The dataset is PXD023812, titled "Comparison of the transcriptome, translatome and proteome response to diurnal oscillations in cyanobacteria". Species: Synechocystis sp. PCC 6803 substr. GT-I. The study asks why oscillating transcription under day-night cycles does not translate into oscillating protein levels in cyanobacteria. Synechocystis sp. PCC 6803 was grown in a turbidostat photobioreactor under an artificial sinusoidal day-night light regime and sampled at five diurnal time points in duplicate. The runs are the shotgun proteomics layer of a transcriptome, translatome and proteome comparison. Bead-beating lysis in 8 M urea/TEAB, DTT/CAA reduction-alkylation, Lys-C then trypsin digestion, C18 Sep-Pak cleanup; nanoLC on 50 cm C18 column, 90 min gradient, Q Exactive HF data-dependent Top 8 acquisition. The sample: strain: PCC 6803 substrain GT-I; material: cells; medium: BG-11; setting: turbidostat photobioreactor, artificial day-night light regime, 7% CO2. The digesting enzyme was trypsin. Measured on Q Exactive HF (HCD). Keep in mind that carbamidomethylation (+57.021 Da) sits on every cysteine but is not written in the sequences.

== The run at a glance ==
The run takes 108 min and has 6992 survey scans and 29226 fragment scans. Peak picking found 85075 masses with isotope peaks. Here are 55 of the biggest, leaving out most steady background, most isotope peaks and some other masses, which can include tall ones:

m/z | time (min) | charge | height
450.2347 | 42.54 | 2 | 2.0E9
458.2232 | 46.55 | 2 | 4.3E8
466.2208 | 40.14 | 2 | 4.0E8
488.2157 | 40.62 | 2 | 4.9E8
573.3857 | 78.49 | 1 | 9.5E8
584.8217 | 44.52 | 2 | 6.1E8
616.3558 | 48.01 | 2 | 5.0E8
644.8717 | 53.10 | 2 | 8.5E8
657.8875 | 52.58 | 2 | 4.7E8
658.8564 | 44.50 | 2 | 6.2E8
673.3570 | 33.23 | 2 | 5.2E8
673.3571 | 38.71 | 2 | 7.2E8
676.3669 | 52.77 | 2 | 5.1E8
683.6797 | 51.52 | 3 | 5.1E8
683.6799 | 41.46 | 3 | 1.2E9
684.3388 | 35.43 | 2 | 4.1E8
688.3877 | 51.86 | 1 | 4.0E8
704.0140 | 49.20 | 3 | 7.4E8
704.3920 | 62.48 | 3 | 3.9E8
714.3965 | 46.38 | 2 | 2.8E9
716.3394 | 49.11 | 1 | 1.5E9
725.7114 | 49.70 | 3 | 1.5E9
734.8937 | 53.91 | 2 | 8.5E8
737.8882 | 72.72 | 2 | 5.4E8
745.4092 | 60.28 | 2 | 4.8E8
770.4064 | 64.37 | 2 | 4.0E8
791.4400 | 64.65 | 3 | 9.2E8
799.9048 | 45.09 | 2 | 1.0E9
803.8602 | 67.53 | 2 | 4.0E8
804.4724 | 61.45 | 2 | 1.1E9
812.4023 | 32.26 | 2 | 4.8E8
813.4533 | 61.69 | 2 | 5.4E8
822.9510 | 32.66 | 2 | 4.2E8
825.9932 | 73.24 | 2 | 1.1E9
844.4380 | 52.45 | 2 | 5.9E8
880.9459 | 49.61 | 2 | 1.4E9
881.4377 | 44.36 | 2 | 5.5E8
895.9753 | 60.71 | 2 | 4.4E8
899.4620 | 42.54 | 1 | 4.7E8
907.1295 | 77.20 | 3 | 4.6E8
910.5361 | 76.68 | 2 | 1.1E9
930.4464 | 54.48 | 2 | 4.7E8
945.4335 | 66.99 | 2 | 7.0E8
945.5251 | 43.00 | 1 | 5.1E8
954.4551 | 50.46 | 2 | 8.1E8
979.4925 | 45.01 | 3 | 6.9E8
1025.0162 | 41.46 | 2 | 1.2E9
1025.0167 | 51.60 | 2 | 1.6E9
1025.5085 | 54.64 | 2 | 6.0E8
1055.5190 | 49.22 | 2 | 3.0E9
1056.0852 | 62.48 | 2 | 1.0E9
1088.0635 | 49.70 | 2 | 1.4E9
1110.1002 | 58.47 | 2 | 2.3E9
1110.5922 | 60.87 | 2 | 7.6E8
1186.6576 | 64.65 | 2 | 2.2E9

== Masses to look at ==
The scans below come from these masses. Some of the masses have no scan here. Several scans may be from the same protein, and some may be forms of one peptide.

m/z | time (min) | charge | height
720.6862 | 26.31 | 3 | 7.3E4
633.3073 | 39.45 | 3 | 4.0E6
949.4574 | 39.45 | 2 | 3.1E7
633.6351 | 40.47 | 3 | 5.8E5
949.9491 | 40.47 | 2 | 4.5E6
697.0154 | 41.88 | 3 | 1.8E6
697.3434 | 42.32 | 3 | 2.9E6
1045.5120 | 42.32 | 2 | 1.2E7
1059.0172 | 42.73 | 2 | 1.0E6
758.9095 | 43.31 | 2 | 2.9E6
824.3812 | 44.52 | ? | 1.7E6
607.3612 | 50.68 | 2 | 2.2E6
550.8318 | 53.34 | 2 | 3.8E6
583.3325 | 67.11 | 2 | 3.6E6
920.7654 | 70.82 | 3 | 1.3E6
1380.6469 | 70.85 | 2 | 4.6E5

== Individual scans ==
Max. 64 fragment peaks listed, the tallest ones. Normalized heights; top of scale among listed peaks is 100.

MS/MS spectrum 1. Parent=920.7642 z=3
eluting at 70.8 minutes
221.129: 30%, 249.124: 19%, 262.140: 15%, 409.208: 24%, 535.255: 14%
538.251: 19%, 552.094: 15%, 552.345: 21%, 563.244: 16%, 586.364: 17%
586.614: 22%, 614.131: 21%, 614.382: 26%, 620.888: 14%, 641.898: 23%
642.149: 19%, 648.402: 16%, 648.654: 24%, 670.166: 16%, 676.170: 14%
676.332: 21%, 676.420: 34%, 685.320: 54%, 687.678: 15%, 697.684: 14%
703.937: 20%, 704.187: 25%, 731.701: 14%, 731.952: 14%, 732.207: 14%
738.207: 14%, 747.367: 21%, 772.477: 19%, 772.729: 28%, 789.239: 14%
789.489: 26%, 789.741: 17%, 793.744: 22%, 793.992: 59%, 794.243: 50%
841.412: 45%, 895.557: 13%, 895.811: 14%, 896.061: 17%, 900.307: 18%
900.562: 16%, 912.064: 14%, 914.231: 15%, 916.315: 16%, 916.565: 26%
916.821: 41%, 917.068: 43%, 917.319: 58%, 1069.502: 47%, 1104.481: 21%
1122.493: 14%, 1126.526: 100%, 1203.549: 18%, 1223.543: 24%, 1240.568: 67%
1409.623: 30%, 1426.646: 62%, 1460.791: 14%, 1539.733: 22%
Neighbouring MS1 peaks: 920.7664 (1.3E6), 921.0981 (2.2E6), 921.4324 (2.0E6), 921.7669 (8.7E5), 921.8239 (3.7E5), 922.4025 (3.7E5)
Potential peptides: {"TFQDALAGCGTVIWNGPMGVFEFDK": "99%"}
Fragment matches:
- 221.129: a(2)
- 249.124: b(2)
- 262.140: y(2)
- 409.208: y(3)
- 535.255: y(9)^2
- 538.251: y(4)
- 563.244: b(5)
- 676.332: b(6)
- 685.320: y(5)
- 747.367: b(7)
- 841.412: y(7)
- 1069.502: y(9)
- 1104.481: b(11)-18
- 1122.493: b(11)
- 1126.526: y(10)
- 1203.549: b(12)-18
- 1223.543: y(11)-17
- 1240.568: y(11)
- 1409.623: y(12)-17
- 1426.646: y(12)
- 1539.733: y(13)

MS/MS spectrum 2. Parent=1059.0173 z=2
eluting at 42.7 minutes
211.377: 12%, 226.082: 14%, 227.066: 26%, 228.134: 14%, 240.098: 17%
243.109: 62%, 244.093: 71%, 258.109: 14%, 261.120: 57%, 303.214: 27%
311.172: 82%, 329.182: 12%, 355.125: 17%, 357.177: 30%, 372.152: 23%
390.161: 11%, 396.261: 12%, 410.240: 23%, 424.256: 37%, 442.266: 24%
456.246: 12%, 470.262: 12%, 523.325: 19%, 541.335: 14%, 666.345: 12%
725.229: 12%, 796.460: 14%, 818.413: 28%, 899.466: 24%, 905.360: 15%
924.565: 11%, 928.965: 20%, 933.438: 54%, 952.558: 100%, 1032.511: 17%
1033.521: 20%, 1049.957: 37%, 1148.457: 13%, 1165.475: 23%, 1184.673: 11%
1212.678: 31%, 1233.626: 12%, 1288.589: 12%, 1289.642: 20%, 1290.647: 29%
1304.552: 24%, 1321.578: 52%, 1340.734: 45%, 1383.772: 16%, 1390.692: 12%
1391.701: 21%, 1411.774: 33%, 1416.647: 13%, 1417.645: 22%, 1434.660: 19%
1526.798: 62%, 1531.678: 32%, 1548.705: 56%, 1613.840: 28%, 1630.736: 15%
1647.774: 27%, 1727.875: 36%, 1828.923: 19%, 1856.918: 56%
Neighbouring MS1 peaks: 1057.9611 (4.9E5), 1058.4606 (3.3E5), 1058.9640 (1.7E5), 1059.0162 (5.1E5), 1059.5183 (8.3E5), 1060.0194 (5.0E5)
Potential peptides: {"LGGT[Formyl]IVNIRPYQADSNEQN": "35%"}
Fragment matches:
- 228.134: b(3)
- 240.098: int EQ-18
- 243.109: y(2)-18
- 244.093: y(2)-17
- 258.109: int EQ
- 261.120: y(2)
- 329.182: a(4)
- 357.177: b(4)
- 372.152: y(3)-18
- 390.161: y(3)
- 442.266: a(5)
- 456.246: int T[Formyl]IVN
- 470.262: b(5)
- 666.345: b(7)-17
- 796.460: b(8)
- 905.360: y(8)
- 924.565: a(9)
- 928.965: b(17)^2
- 952.558: b(9)
- 1148.457: y(10)-17
- 1165.475: y(10)
- 1184.673: a(11)
- 1212.678: b(11)
- 1304.552: y(11)-17
- 1321.578: y(11)
- 1340.734: b(12)
- 1383.772: a(13)
- 1411.774: b(13)
- 1416.647: y(12)-18
- 1417.645: y(12)-17
- 1434.660: y(12)
- 1526.798: b(14)
- 1531.678: y(13)-17
- 1548.705: y(13)
- 1613.840: b(15)
- 1630.736: y(14)-17
- 1647.774: y(14)
- 1727.875: b(16)
- 1828.923: a(17)
- 1856.918: b(17)

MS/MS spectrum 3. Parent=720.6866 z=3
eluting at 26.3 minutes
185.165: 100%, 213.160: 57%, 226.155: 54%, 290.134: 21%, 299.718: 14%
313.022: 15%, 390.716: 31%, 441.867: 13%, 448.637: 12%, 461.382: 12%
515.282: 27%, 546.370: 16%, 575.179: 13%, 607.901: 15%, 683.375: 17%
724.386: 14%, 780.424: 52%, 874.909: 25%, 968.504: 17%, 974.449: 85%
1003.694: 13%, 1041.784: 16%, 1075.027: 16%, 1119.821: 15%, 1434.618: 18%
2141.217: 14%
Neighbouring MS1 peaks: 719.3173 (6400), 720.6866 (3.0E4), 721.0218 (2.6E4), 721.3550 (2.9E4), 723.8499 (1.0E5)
Potential peptides: {"IVEAYERSEN[Deamidated]TSPPAPKPSS": "90%"}
Fragment matches:
- 185.165: a(2)
- 213.160: b(2)
- 226.155: int PK
- 290.134: y(3)
- 390.716: y(8)^2
- 515.282: y(5)
- 683.375: y(7)
- 780.424: y(8)
- 968.504: y(10)
- 974.449: y(18)^2

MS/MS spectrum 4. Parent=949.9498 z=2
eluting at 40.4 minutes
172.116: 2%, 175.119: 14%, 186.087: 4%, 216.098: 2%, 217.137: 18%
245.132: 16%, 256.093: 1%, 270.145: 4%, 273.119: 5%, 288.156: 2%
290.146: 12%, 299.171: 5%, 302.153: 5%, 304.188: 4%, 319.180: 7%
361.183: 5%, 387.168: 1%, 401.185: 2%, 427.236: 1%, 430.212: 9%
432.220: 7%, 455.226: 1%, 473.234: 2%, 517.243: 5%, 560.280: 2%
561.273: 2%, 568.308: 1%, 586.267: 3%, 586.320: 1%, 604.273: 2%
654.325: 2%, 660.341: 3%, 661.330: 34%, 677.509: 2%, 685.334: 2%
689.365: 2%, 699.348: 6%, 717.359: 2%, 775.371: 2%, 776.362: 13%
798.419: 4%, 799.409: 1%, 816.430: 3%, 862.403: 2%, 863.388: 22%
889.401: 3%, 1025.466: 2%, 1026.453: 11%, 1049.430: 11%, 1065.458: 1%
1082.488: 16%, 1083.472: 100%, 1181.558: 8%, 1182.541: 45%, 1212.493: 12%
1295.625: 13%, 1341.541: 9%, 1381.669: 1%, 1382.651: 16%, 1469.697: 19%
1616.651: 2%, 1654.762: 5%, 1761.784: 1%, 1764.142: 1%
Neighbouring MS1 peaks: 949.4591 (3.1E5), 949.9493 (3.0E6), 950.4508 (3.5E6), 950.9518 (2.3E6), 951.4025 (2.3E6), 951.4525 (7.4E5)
Potential peptides: {"MLGQSSLVGYSN[Deamidated]TQAAN[Deamidated]R": "95%"}
Fragment matches:
- 175.119: y(1)
- 186.087: int GQ
- 216.098: int QS
- 217.137: a(2)
- 245.132: b(2)
- 270.145: int SSL-18
- 273.119: y(2)-17
- 288.156: int SSL
- 290.146: y(2)
- 299.171: int LGQ
- 302.153: b(3)
- 361.183: y(3)
- 430.212: b(4)
- 432.220: y(4)
- 517.243: b(5)
- 560.280: y(5)
- 586.267: b(6)-18
- 604.273: b(6)
- 661.330: y(6)
- 689.365: a(7)
- 699.348: b(7)-18
- 717.359: b(7)
- 776.362: y(7)
- 798.419: b(8)-18
- 799.409: b(8)-17
- 816.430: b(8)
- 863.388: y(8)
- 1026.453: y(9)
- 1065.458: y(10)-18
- 1083.472: y(10)
- 1182.541: y(11)
- 1295.625: y(12)
- 1382.651: y(13)
- 1469.697: y(14)
- 1654.762: y(16)

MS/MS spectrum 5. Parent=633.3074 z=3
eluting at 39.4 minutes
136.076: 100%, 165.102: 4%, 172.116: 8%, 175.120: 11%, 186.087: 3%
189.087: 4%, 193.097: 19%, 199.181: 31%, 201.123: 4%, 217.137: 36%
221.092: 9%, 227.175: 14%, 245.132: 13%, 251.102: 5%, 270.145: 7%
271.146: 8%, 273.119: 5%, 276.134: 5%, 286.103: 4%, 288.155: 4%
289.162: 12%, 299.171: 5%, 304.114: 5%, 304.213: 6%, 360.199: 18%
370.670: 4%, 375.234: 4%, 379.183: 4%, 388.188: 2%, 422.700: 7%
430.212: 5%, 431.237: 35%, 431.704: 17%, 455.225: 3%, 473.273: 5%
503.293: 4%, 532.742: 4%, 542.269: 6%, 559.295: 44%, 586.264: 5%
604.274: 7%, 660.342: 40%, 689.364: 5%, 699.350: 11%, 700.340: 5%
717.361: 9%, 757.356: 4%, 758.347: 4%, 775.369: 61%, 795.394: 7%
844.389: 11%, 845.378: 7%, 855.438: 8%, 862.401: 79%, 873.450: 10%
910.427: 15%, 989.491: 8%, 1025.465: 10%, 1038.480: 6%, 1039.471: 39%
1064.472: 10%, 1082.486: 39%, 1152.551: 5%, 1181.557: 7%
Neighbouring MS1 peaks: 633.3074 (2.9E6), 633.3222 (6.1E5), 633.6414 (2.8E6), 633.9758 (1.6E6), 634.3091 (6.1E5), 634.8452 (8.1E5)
Against scan 4, this peptide measures about 0.98 Da lighter. Shared peaks include scan 4's b(2), b(4), b(6), b(7) and y(1). Shifted by that mass: scan 4's y(2) to 289.162, y(3) to 360.199, y(4) to 431.237, y(5) to 559.295, y(6) to 660.342.
Potential peptides: {"MLGQSSLVGYSN[Deamidated]TQAANR": "99%"}
Fragment matches:
- 136.076: imm. Y
- 175.120: y(1)
- 186.087: int GQ
- 193.097: int GY-28
- 201.123: int SL
- 217.137: a(2)
- 221.092: int GY
- 245.132: b(2)
- 251.102: int YS
- 270.145: int SSL-18
- 273.119: int GQS
- 286.103: int SN[Deamidated]T-18
- 288.155: int SSL
- 289.162: y(2)
- 299.171: int LGQ
- 304.114: int SN[Deamidated]T
- 360.199: y(3)
- 379.183: y(7)-18^2
- 388.188: y(7)^2
- 422.700: y(8)-18^2
- 430.212: b(4)
- 431.237: y(4)
- 431.704: y(8)^2
- 532.742: y(10)-18^2
- 542.269: y(5)-17
- 559.295: y(5)
- 586.264: b(6)-18
- 604.274: b(6)
- 660.342: y(6)
- 689.364: a(7)
- 699.350: b(7)-18
- 700.340: b(7)-17
- 717.361: b(7)
- 757.356: y(7)-18
- 758.347: y(7)-17
- 775.369: y(7)
- 844.389: y(8)-18
- 845.378: y(8)-17
- 855.438: b(9)-18
- 862.401: y(8)
- 873.450: b(9)
- 1025.465: y(9)
- 1064.472: y(10)-18
- 1082.486: y(10)
- 1181.557: y(11)

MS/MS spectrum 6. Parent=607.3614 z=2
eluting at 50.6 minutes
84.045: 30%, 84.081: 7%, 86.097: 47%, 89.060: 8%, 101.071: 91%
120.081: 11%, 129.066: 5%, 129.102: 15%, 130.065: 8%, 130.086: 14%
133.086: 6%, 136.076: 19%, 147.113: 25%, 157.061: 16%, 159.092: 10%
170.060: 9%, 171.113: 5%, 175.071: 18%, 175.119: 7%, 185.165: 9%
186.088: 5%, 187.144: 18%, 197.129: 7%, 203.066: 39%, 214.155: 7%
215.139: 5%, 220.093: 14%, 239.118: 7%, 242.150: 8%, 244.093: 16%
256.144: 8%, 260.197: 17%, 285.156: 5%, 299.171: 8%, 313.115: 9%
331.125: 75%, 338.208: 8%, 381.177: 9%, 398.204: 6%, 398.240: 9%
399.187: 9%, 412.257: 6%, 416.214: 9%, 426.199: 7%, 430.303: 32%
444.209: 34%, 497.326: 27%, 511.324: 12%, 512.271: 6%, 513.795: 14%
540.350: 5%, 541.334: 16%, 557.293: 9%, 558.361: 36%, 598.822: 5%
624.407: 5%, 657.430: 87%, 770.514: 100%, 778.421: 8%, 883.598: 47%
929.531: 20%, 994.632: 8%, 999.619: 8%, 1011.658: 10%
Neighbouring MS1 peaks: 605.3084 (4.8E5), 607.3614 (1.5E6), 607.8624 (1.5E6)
Potential peptides: {"SDQLLVQGLLK": "99%"}
Fragment matches:
- 84.045: imm. Q-17
- 84.081: imm. K-17
- 86.097: imm. L/I
- 101.071: imm. Q
- 129.102: y(1)-18
- 130.086: y(1)-17
- 147.113: y(1)
- 171.113: int GL
- 175.071: a(2)
- 186.088: int QG
- 203.066: b(2)
- 214.155: int QL-28
- 242.150: int QL
- 244.093: int DQ
- 260.197: y(2)
- 285.156: int VQG
- 299.171: int QGL
- 313.115: b(3)-18
- 331.125: b(3)
- 398.240: int LVQG
- 412.257: int QGLL
- 416.214: a(4)
- 426.199: b(4)-18
- 430.303: y(4)
- 444.209: b(4)
- 541.334: y(5)-17
- 557.293: b(5)
- 558.361: y(5)
- 657.430: y(6)
- 770.514: y(7)
- 883.598: y(8)
- 994.632: y(9)-17
- 1011.658: y(9)

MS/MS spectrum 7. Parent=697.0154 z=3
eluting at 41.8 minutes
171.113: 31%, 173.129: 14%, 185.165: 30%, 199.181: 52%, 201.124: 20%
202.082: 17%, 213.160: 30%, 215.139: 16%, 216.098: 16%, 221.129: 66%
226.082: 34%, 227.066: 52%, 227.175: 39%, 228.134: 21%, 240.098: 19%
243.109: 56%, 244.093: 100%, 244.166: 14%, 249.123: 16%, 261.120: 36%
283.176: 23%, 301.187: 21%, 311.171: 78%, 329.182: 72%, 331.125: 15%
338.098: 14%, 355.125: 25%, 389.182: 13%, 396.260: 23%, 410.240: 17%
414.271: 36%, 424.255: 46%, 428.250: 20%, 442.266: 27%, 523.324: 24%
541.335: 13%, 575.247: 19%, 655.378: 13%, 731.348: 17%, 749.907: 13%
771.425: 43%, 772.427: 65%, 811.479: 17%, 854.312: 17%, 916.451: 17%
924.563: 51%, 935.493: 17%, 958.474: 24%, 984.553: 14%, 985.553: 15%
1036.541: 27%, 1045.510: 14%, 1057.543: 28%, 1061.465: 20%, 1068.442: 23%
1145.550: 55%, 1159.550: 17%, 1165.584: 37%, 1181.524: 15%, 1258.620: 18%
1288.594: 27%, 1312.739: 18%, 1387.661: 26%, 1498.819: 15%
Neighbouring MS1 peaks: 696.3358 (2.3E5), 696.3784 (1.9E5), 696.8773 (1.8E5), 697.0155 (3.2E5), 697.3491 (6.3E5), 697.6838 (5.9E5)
Potential peptides: {"LGGTIVNIRPYQADSNEQN": "99%"}
Fragment matches:
- 171.113: b(2)
- 216.098: int GGT
- 228.134: b(3)
- 243.109: y(2)-18
- 244.093: y(2)-17
- 261.120: y(2)
- 301.187: a(4)
- 311.171: b(4)-18
- 329.182: b(4)
- 331.125: int SNE
- 389.182: int PYQ
- 414.271: a(5)
- 424.255: b(5)-18
- 428.250: int TIVN
- 442.266: b(5)
- 523.324: b(6)-18
- 541.335: b(6)
- 575.247: int PYQAD
- 655.378: b(7)
- 749.907: b(14)^2
- 924.563: b(9)
- 1312.739: b(12)

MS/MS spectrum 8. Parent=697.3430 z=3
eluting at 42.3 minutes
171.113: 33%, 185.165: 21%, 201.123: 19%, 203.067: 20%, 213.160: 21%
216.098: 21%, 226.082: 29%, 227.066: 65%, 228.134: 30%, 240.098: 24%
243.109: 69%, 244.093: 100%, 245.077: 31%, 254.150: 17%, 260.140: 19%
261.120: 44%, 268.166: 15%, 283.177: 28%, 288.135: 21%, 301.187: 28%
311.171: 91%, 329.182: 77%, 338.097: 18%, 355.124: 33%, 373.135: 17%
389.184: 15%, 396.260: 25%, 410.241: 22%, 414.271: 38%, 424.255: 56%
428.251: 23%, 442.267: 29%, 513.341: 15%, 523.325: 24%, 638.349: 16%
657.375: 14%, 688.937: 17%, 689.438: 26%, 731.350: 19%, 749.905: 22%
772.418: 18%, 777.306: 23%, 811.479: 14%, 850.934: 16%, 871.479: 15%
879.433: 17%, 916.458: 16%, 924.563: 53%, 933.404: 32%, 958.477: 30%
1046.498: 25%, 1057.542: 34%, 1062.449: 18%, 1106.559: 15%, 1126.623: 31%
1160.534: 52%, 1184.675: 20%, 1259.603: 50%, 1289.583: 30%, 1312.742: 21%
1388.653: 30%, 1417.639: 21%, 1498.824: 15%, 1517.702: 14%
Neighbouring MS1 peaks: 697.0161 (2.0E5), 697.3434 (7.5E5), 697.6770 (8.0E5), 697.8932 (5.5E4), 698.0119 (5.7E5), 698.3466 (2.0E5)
Compared with scan 7, the neutral mass is about 0.98 Da heavier. Shared peaks include that scan's b(2), b(3), b(4), b(5), b(9), b(12), b(14)^2 and y(2).
Potential peptides: {"LGGTIVNIRPYQADSN[Deamidated]EQN": "90%"}
Fragment matches:
- 171.113: b(2)
- 216.098: int GGT
- 228.134: b(3)
- 243.109: y(2)-18
- 244.093: y(2)-17
- 261.120: y(2)
- 301.187: a(4)
- 311.171: b(4)-18
- 329.182: b(4)
- 373.135: y(3)-17
- 389.184: int PYQ
- 414.271: a(5)
- 424.255: b(5)-18
- 428.251: int TIVN
- 442.267: b(5)
- 523.325: b(6)-18
- 638.349: b(7)-17
- 749.905: b(14)^2
- 850.934: b(16)^2
- 924.563: b(9)
- 1184.675: b(11)
- 1312.742: b(12)
- 1417.639: y(12)-18

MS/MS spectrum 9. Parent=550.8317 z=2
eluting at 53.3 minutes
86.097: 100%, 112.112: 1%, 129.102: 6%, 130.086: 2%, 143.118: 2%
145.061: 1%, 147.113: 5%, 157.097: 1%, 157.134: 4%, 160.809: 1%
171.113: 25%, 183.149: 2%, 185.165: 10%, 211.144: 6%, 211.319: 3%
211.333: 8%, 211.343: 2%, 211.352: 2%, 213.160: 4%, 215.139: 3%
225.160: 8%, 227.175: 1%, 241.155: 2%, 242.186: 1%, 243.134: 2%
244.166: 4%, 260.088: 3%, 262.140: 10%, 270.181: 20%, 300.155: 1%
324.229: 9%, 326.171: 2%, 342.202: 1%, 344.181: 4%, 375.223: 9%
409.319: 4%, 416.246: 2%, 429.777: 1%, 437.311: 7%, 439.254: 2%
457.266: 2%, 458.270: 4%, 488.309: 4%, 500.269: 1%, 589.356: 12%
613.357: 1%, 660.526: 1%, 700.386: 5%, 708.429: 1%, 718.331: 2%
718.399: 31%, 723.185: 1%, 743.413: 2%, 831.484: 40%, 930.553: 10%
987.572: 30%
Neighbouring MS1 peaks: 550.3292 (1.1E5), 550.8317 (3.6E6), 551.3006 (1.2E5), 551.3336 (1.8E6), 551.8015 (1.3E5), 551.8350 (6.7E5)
Potential peptides: {"IGVIETLLDK": "99%"}
Fragment matches:
- 86.097: imm. L/I
- 129.102: y(1)-18
- 130.086: y(1)-17
- 143.118: a(2)
- 147.113: y(1)
- 157.097: int GV
- 171.113: b(2)
- 185.165: int VI-28
- 213.160: int VI
- 215.139: int TL
- 227.175: int LL
- 242.186: a(3)
- 243.134: int IE
- 262.140: y(2)
- 270.181: b(3)
- 326.171: int IET-18
- 342.202: int VIE
- 344.181: int IET
- 375.223: y(3)
- 416.246: y(7)^2
- 457.266: y(8)-17^2
- 488.309: y(4)
- 589.356: y(5)
- 613.357: b(6)
- 700.386: y(6)-18
- 708.429: b(7)-18
- 718.399: y(6)
- 831.484: y(7)
- 930.553: y(8)
- 987.572: y(9)

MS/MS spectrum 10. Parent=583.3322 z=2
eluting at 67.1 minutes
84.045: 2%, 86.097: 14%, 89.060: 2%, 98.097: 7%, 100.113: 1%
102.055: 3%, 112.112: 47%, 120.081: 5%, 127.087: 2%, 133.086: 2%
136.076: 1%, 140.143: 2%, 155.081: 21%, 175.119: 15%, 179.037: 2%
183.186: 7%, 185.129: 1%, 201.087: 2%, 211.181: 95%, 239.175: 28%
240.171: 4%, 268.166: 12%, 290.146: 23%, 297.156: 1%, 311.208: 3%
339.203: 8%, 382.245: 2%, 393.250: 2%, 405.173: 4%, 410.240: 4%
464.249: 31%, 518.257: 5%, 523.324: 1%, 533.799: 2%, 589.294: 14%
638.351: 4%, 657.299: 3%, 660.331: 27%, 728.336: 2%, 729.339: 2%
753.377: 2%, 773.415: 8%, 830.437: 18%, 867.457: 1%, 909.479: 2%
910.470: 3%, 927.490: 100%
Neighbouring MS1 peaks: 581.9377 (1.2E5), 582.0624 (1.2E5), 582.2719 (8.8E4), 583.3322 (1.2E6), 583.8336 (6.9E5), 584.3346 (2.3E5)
Potential peptides: {"[Delta:H(2)C(2)]-VLPGIAALDDR": "50%"}
Fragment matches:
- 86.097: imm. L/I
- 98.097: a(1)
- 127.087: int PG-28
- 155.081: int PG
- 175.119: y(1)
- 185.129: int IA
- 211.181: a(2)
- 239.175: b(2)
- 268.166: int LPG
- 290.146: y(2)
- 339.203: int PGIA
- 393.250: b(4)
- 405.173: y(3)
- 410.240: int PGIAA
- 464.249: y(9)^2
- 518.257: y(4)
- 523.324: int PGIAAL
- 589.294: y(5)
- 660.331: y(6)
- 773.415: y(7)
- 830.437: y(8)
- 909.479: y(9)-18
- 910.470: y(9)-17
- 927.490: y(9)

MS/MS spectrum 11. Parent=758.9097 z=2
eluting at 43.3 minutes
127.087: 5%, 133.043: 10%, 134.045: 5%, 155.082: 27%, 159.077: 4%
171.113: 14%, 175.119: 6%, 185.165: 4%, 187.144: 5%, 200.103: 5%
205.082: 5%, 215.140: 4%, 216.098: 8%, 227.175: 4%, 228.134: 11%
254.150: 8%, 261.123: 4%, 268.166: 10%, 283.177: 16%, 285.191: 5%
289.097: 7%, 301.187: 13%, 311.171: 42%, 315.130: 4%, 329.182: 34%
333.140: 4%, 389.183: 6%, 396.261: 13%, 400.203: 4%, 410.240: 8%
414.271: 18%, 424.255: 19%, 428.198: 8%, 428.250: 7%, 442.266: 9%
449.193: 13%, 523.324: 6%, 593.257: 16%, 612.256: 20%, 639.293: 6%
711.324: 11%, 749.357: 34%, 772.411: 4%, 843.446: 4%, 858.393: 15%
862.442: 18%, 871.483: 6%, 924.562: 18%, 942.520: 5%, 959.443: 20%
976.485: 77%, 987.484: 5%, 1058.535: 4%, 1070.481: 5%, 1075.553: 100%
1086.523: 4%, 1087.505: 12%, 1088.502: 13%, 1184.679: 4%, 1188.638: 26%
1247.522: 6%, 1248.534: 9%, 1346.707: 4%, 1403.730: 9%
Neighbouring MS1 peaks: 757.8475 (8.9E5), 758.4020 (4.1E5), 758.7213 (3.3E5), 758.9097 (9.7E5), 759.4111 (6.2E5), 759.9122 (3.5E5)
Against scan 7, this peptide measures about 572.22 Da lighter. The peaks in common include that scan's b(2), b(3), b(4), b(5) and b(9).
Potential peptides: {"LGGTIVNIRPYQAD": "99%"}
Fragment matches:
- 134.045: y(1)
- 159.077: int GT
- 171.113: b(2)
- 187.144: int TI-28
- 200.103: int QA
- 205.082: y(2)
- 215.140: int TI
- 216.098: int GGT
- 228.134: b(3)
- 261.123: int PY
- 301.187: a(4)
- 311.171: b(4)-18
- 315.130: y(3)-18
- 329.182: b(4)
- 333.140: y(3)
- 389.183: int PYQ
- 414.271: a(5)
- 424.255: b(5)-18
- 428.250: int TIVN
- 442.266: b(5)
- 523.324: b(6)-18
- 593.257: y(5)
- 749.357: y(6)
- 862.442: y(7)
- 924.562: b(9)
- 976.485: y(8)
- 1058.535: y(9)-17
- 1075.553: y(9)
- 1184.679: b(11)
- 1188.638: y(10)
- 1346.707: y(12)
- 1403.730: y(13)

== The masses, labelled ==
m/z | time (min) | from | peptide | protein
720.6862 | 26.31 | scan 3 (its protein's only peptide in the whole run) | IVEAYERSEN[Deamidated]TSPPAPKPSS | slr2047 (rests on one peptide)
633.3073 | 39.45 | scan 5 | MLGQSSLVGYSN[Deamidated]TQAANR | cpcD
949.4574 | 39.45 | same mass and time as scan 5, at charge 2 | MLGQSSLVGYSN[Deamidated]TQAANR | cpcD
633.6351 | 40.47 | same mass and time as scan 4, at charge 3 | MLGQSSLVGYSN[Deamidated]TQAAN[Deamidated]R | cpcD
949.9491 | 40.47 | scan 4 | MLGQSSLVGYSN[Deamidated]TQAAN[Deamidated]R | cpcD
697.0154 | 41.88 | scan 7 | LGGTIVNIRPYQADSNEQN | cpcD
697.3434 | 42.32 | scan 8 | LGGTIVNIRPYQADSN[Deamidated]EQN | cpcD
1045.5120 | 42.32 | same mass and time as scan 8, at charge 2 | LGGTIVNIRPYQADSN[Deamidated]EQN | cpcD
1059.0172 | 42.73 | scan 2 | LGGT[Formyl]IVNIRPYQADSNEQN (only a guess) | cpcD, if the peptide is right
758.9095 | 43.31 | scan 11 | LGGTIVNIRPYQAD | cpcD
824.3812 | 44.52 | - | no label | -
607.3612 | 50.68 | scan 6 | SDQLLVQGLLK | CheY subfamily (P73175)
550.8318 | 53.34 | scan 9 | IGVIETLLDK | pgk
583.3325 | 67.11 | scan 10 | [Delta:H(2)C(2)]-VLPGIAALDDR (uncertain) | pgk, if the peptide is right
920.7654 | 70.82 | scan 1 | TFQDALAGCGTVIWNGPMGVFEFDK | pgk
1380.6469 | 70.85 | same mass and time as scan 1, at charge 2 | TFQDALAGCGTVIWNGPMGVFEFDK | pgk

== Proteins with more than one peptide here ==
- Scans 1 and 9: 2 peptides of Phosphoglycerate kinase (pgk, P74421). These scans cover residues 207-216 and 307-331 of its 401 residues. Scan 10 may belong here too.
- Scans 4, 5, 7, 8 and 11: 3 peptides of Phycobilisome 8.9 kDa linker polypeptide, phycocyanin-associated, rod (cpcD, P73202). These scans cover residues 1-18 and 65-83 of its 83 residues. Scan 2 may belong here too.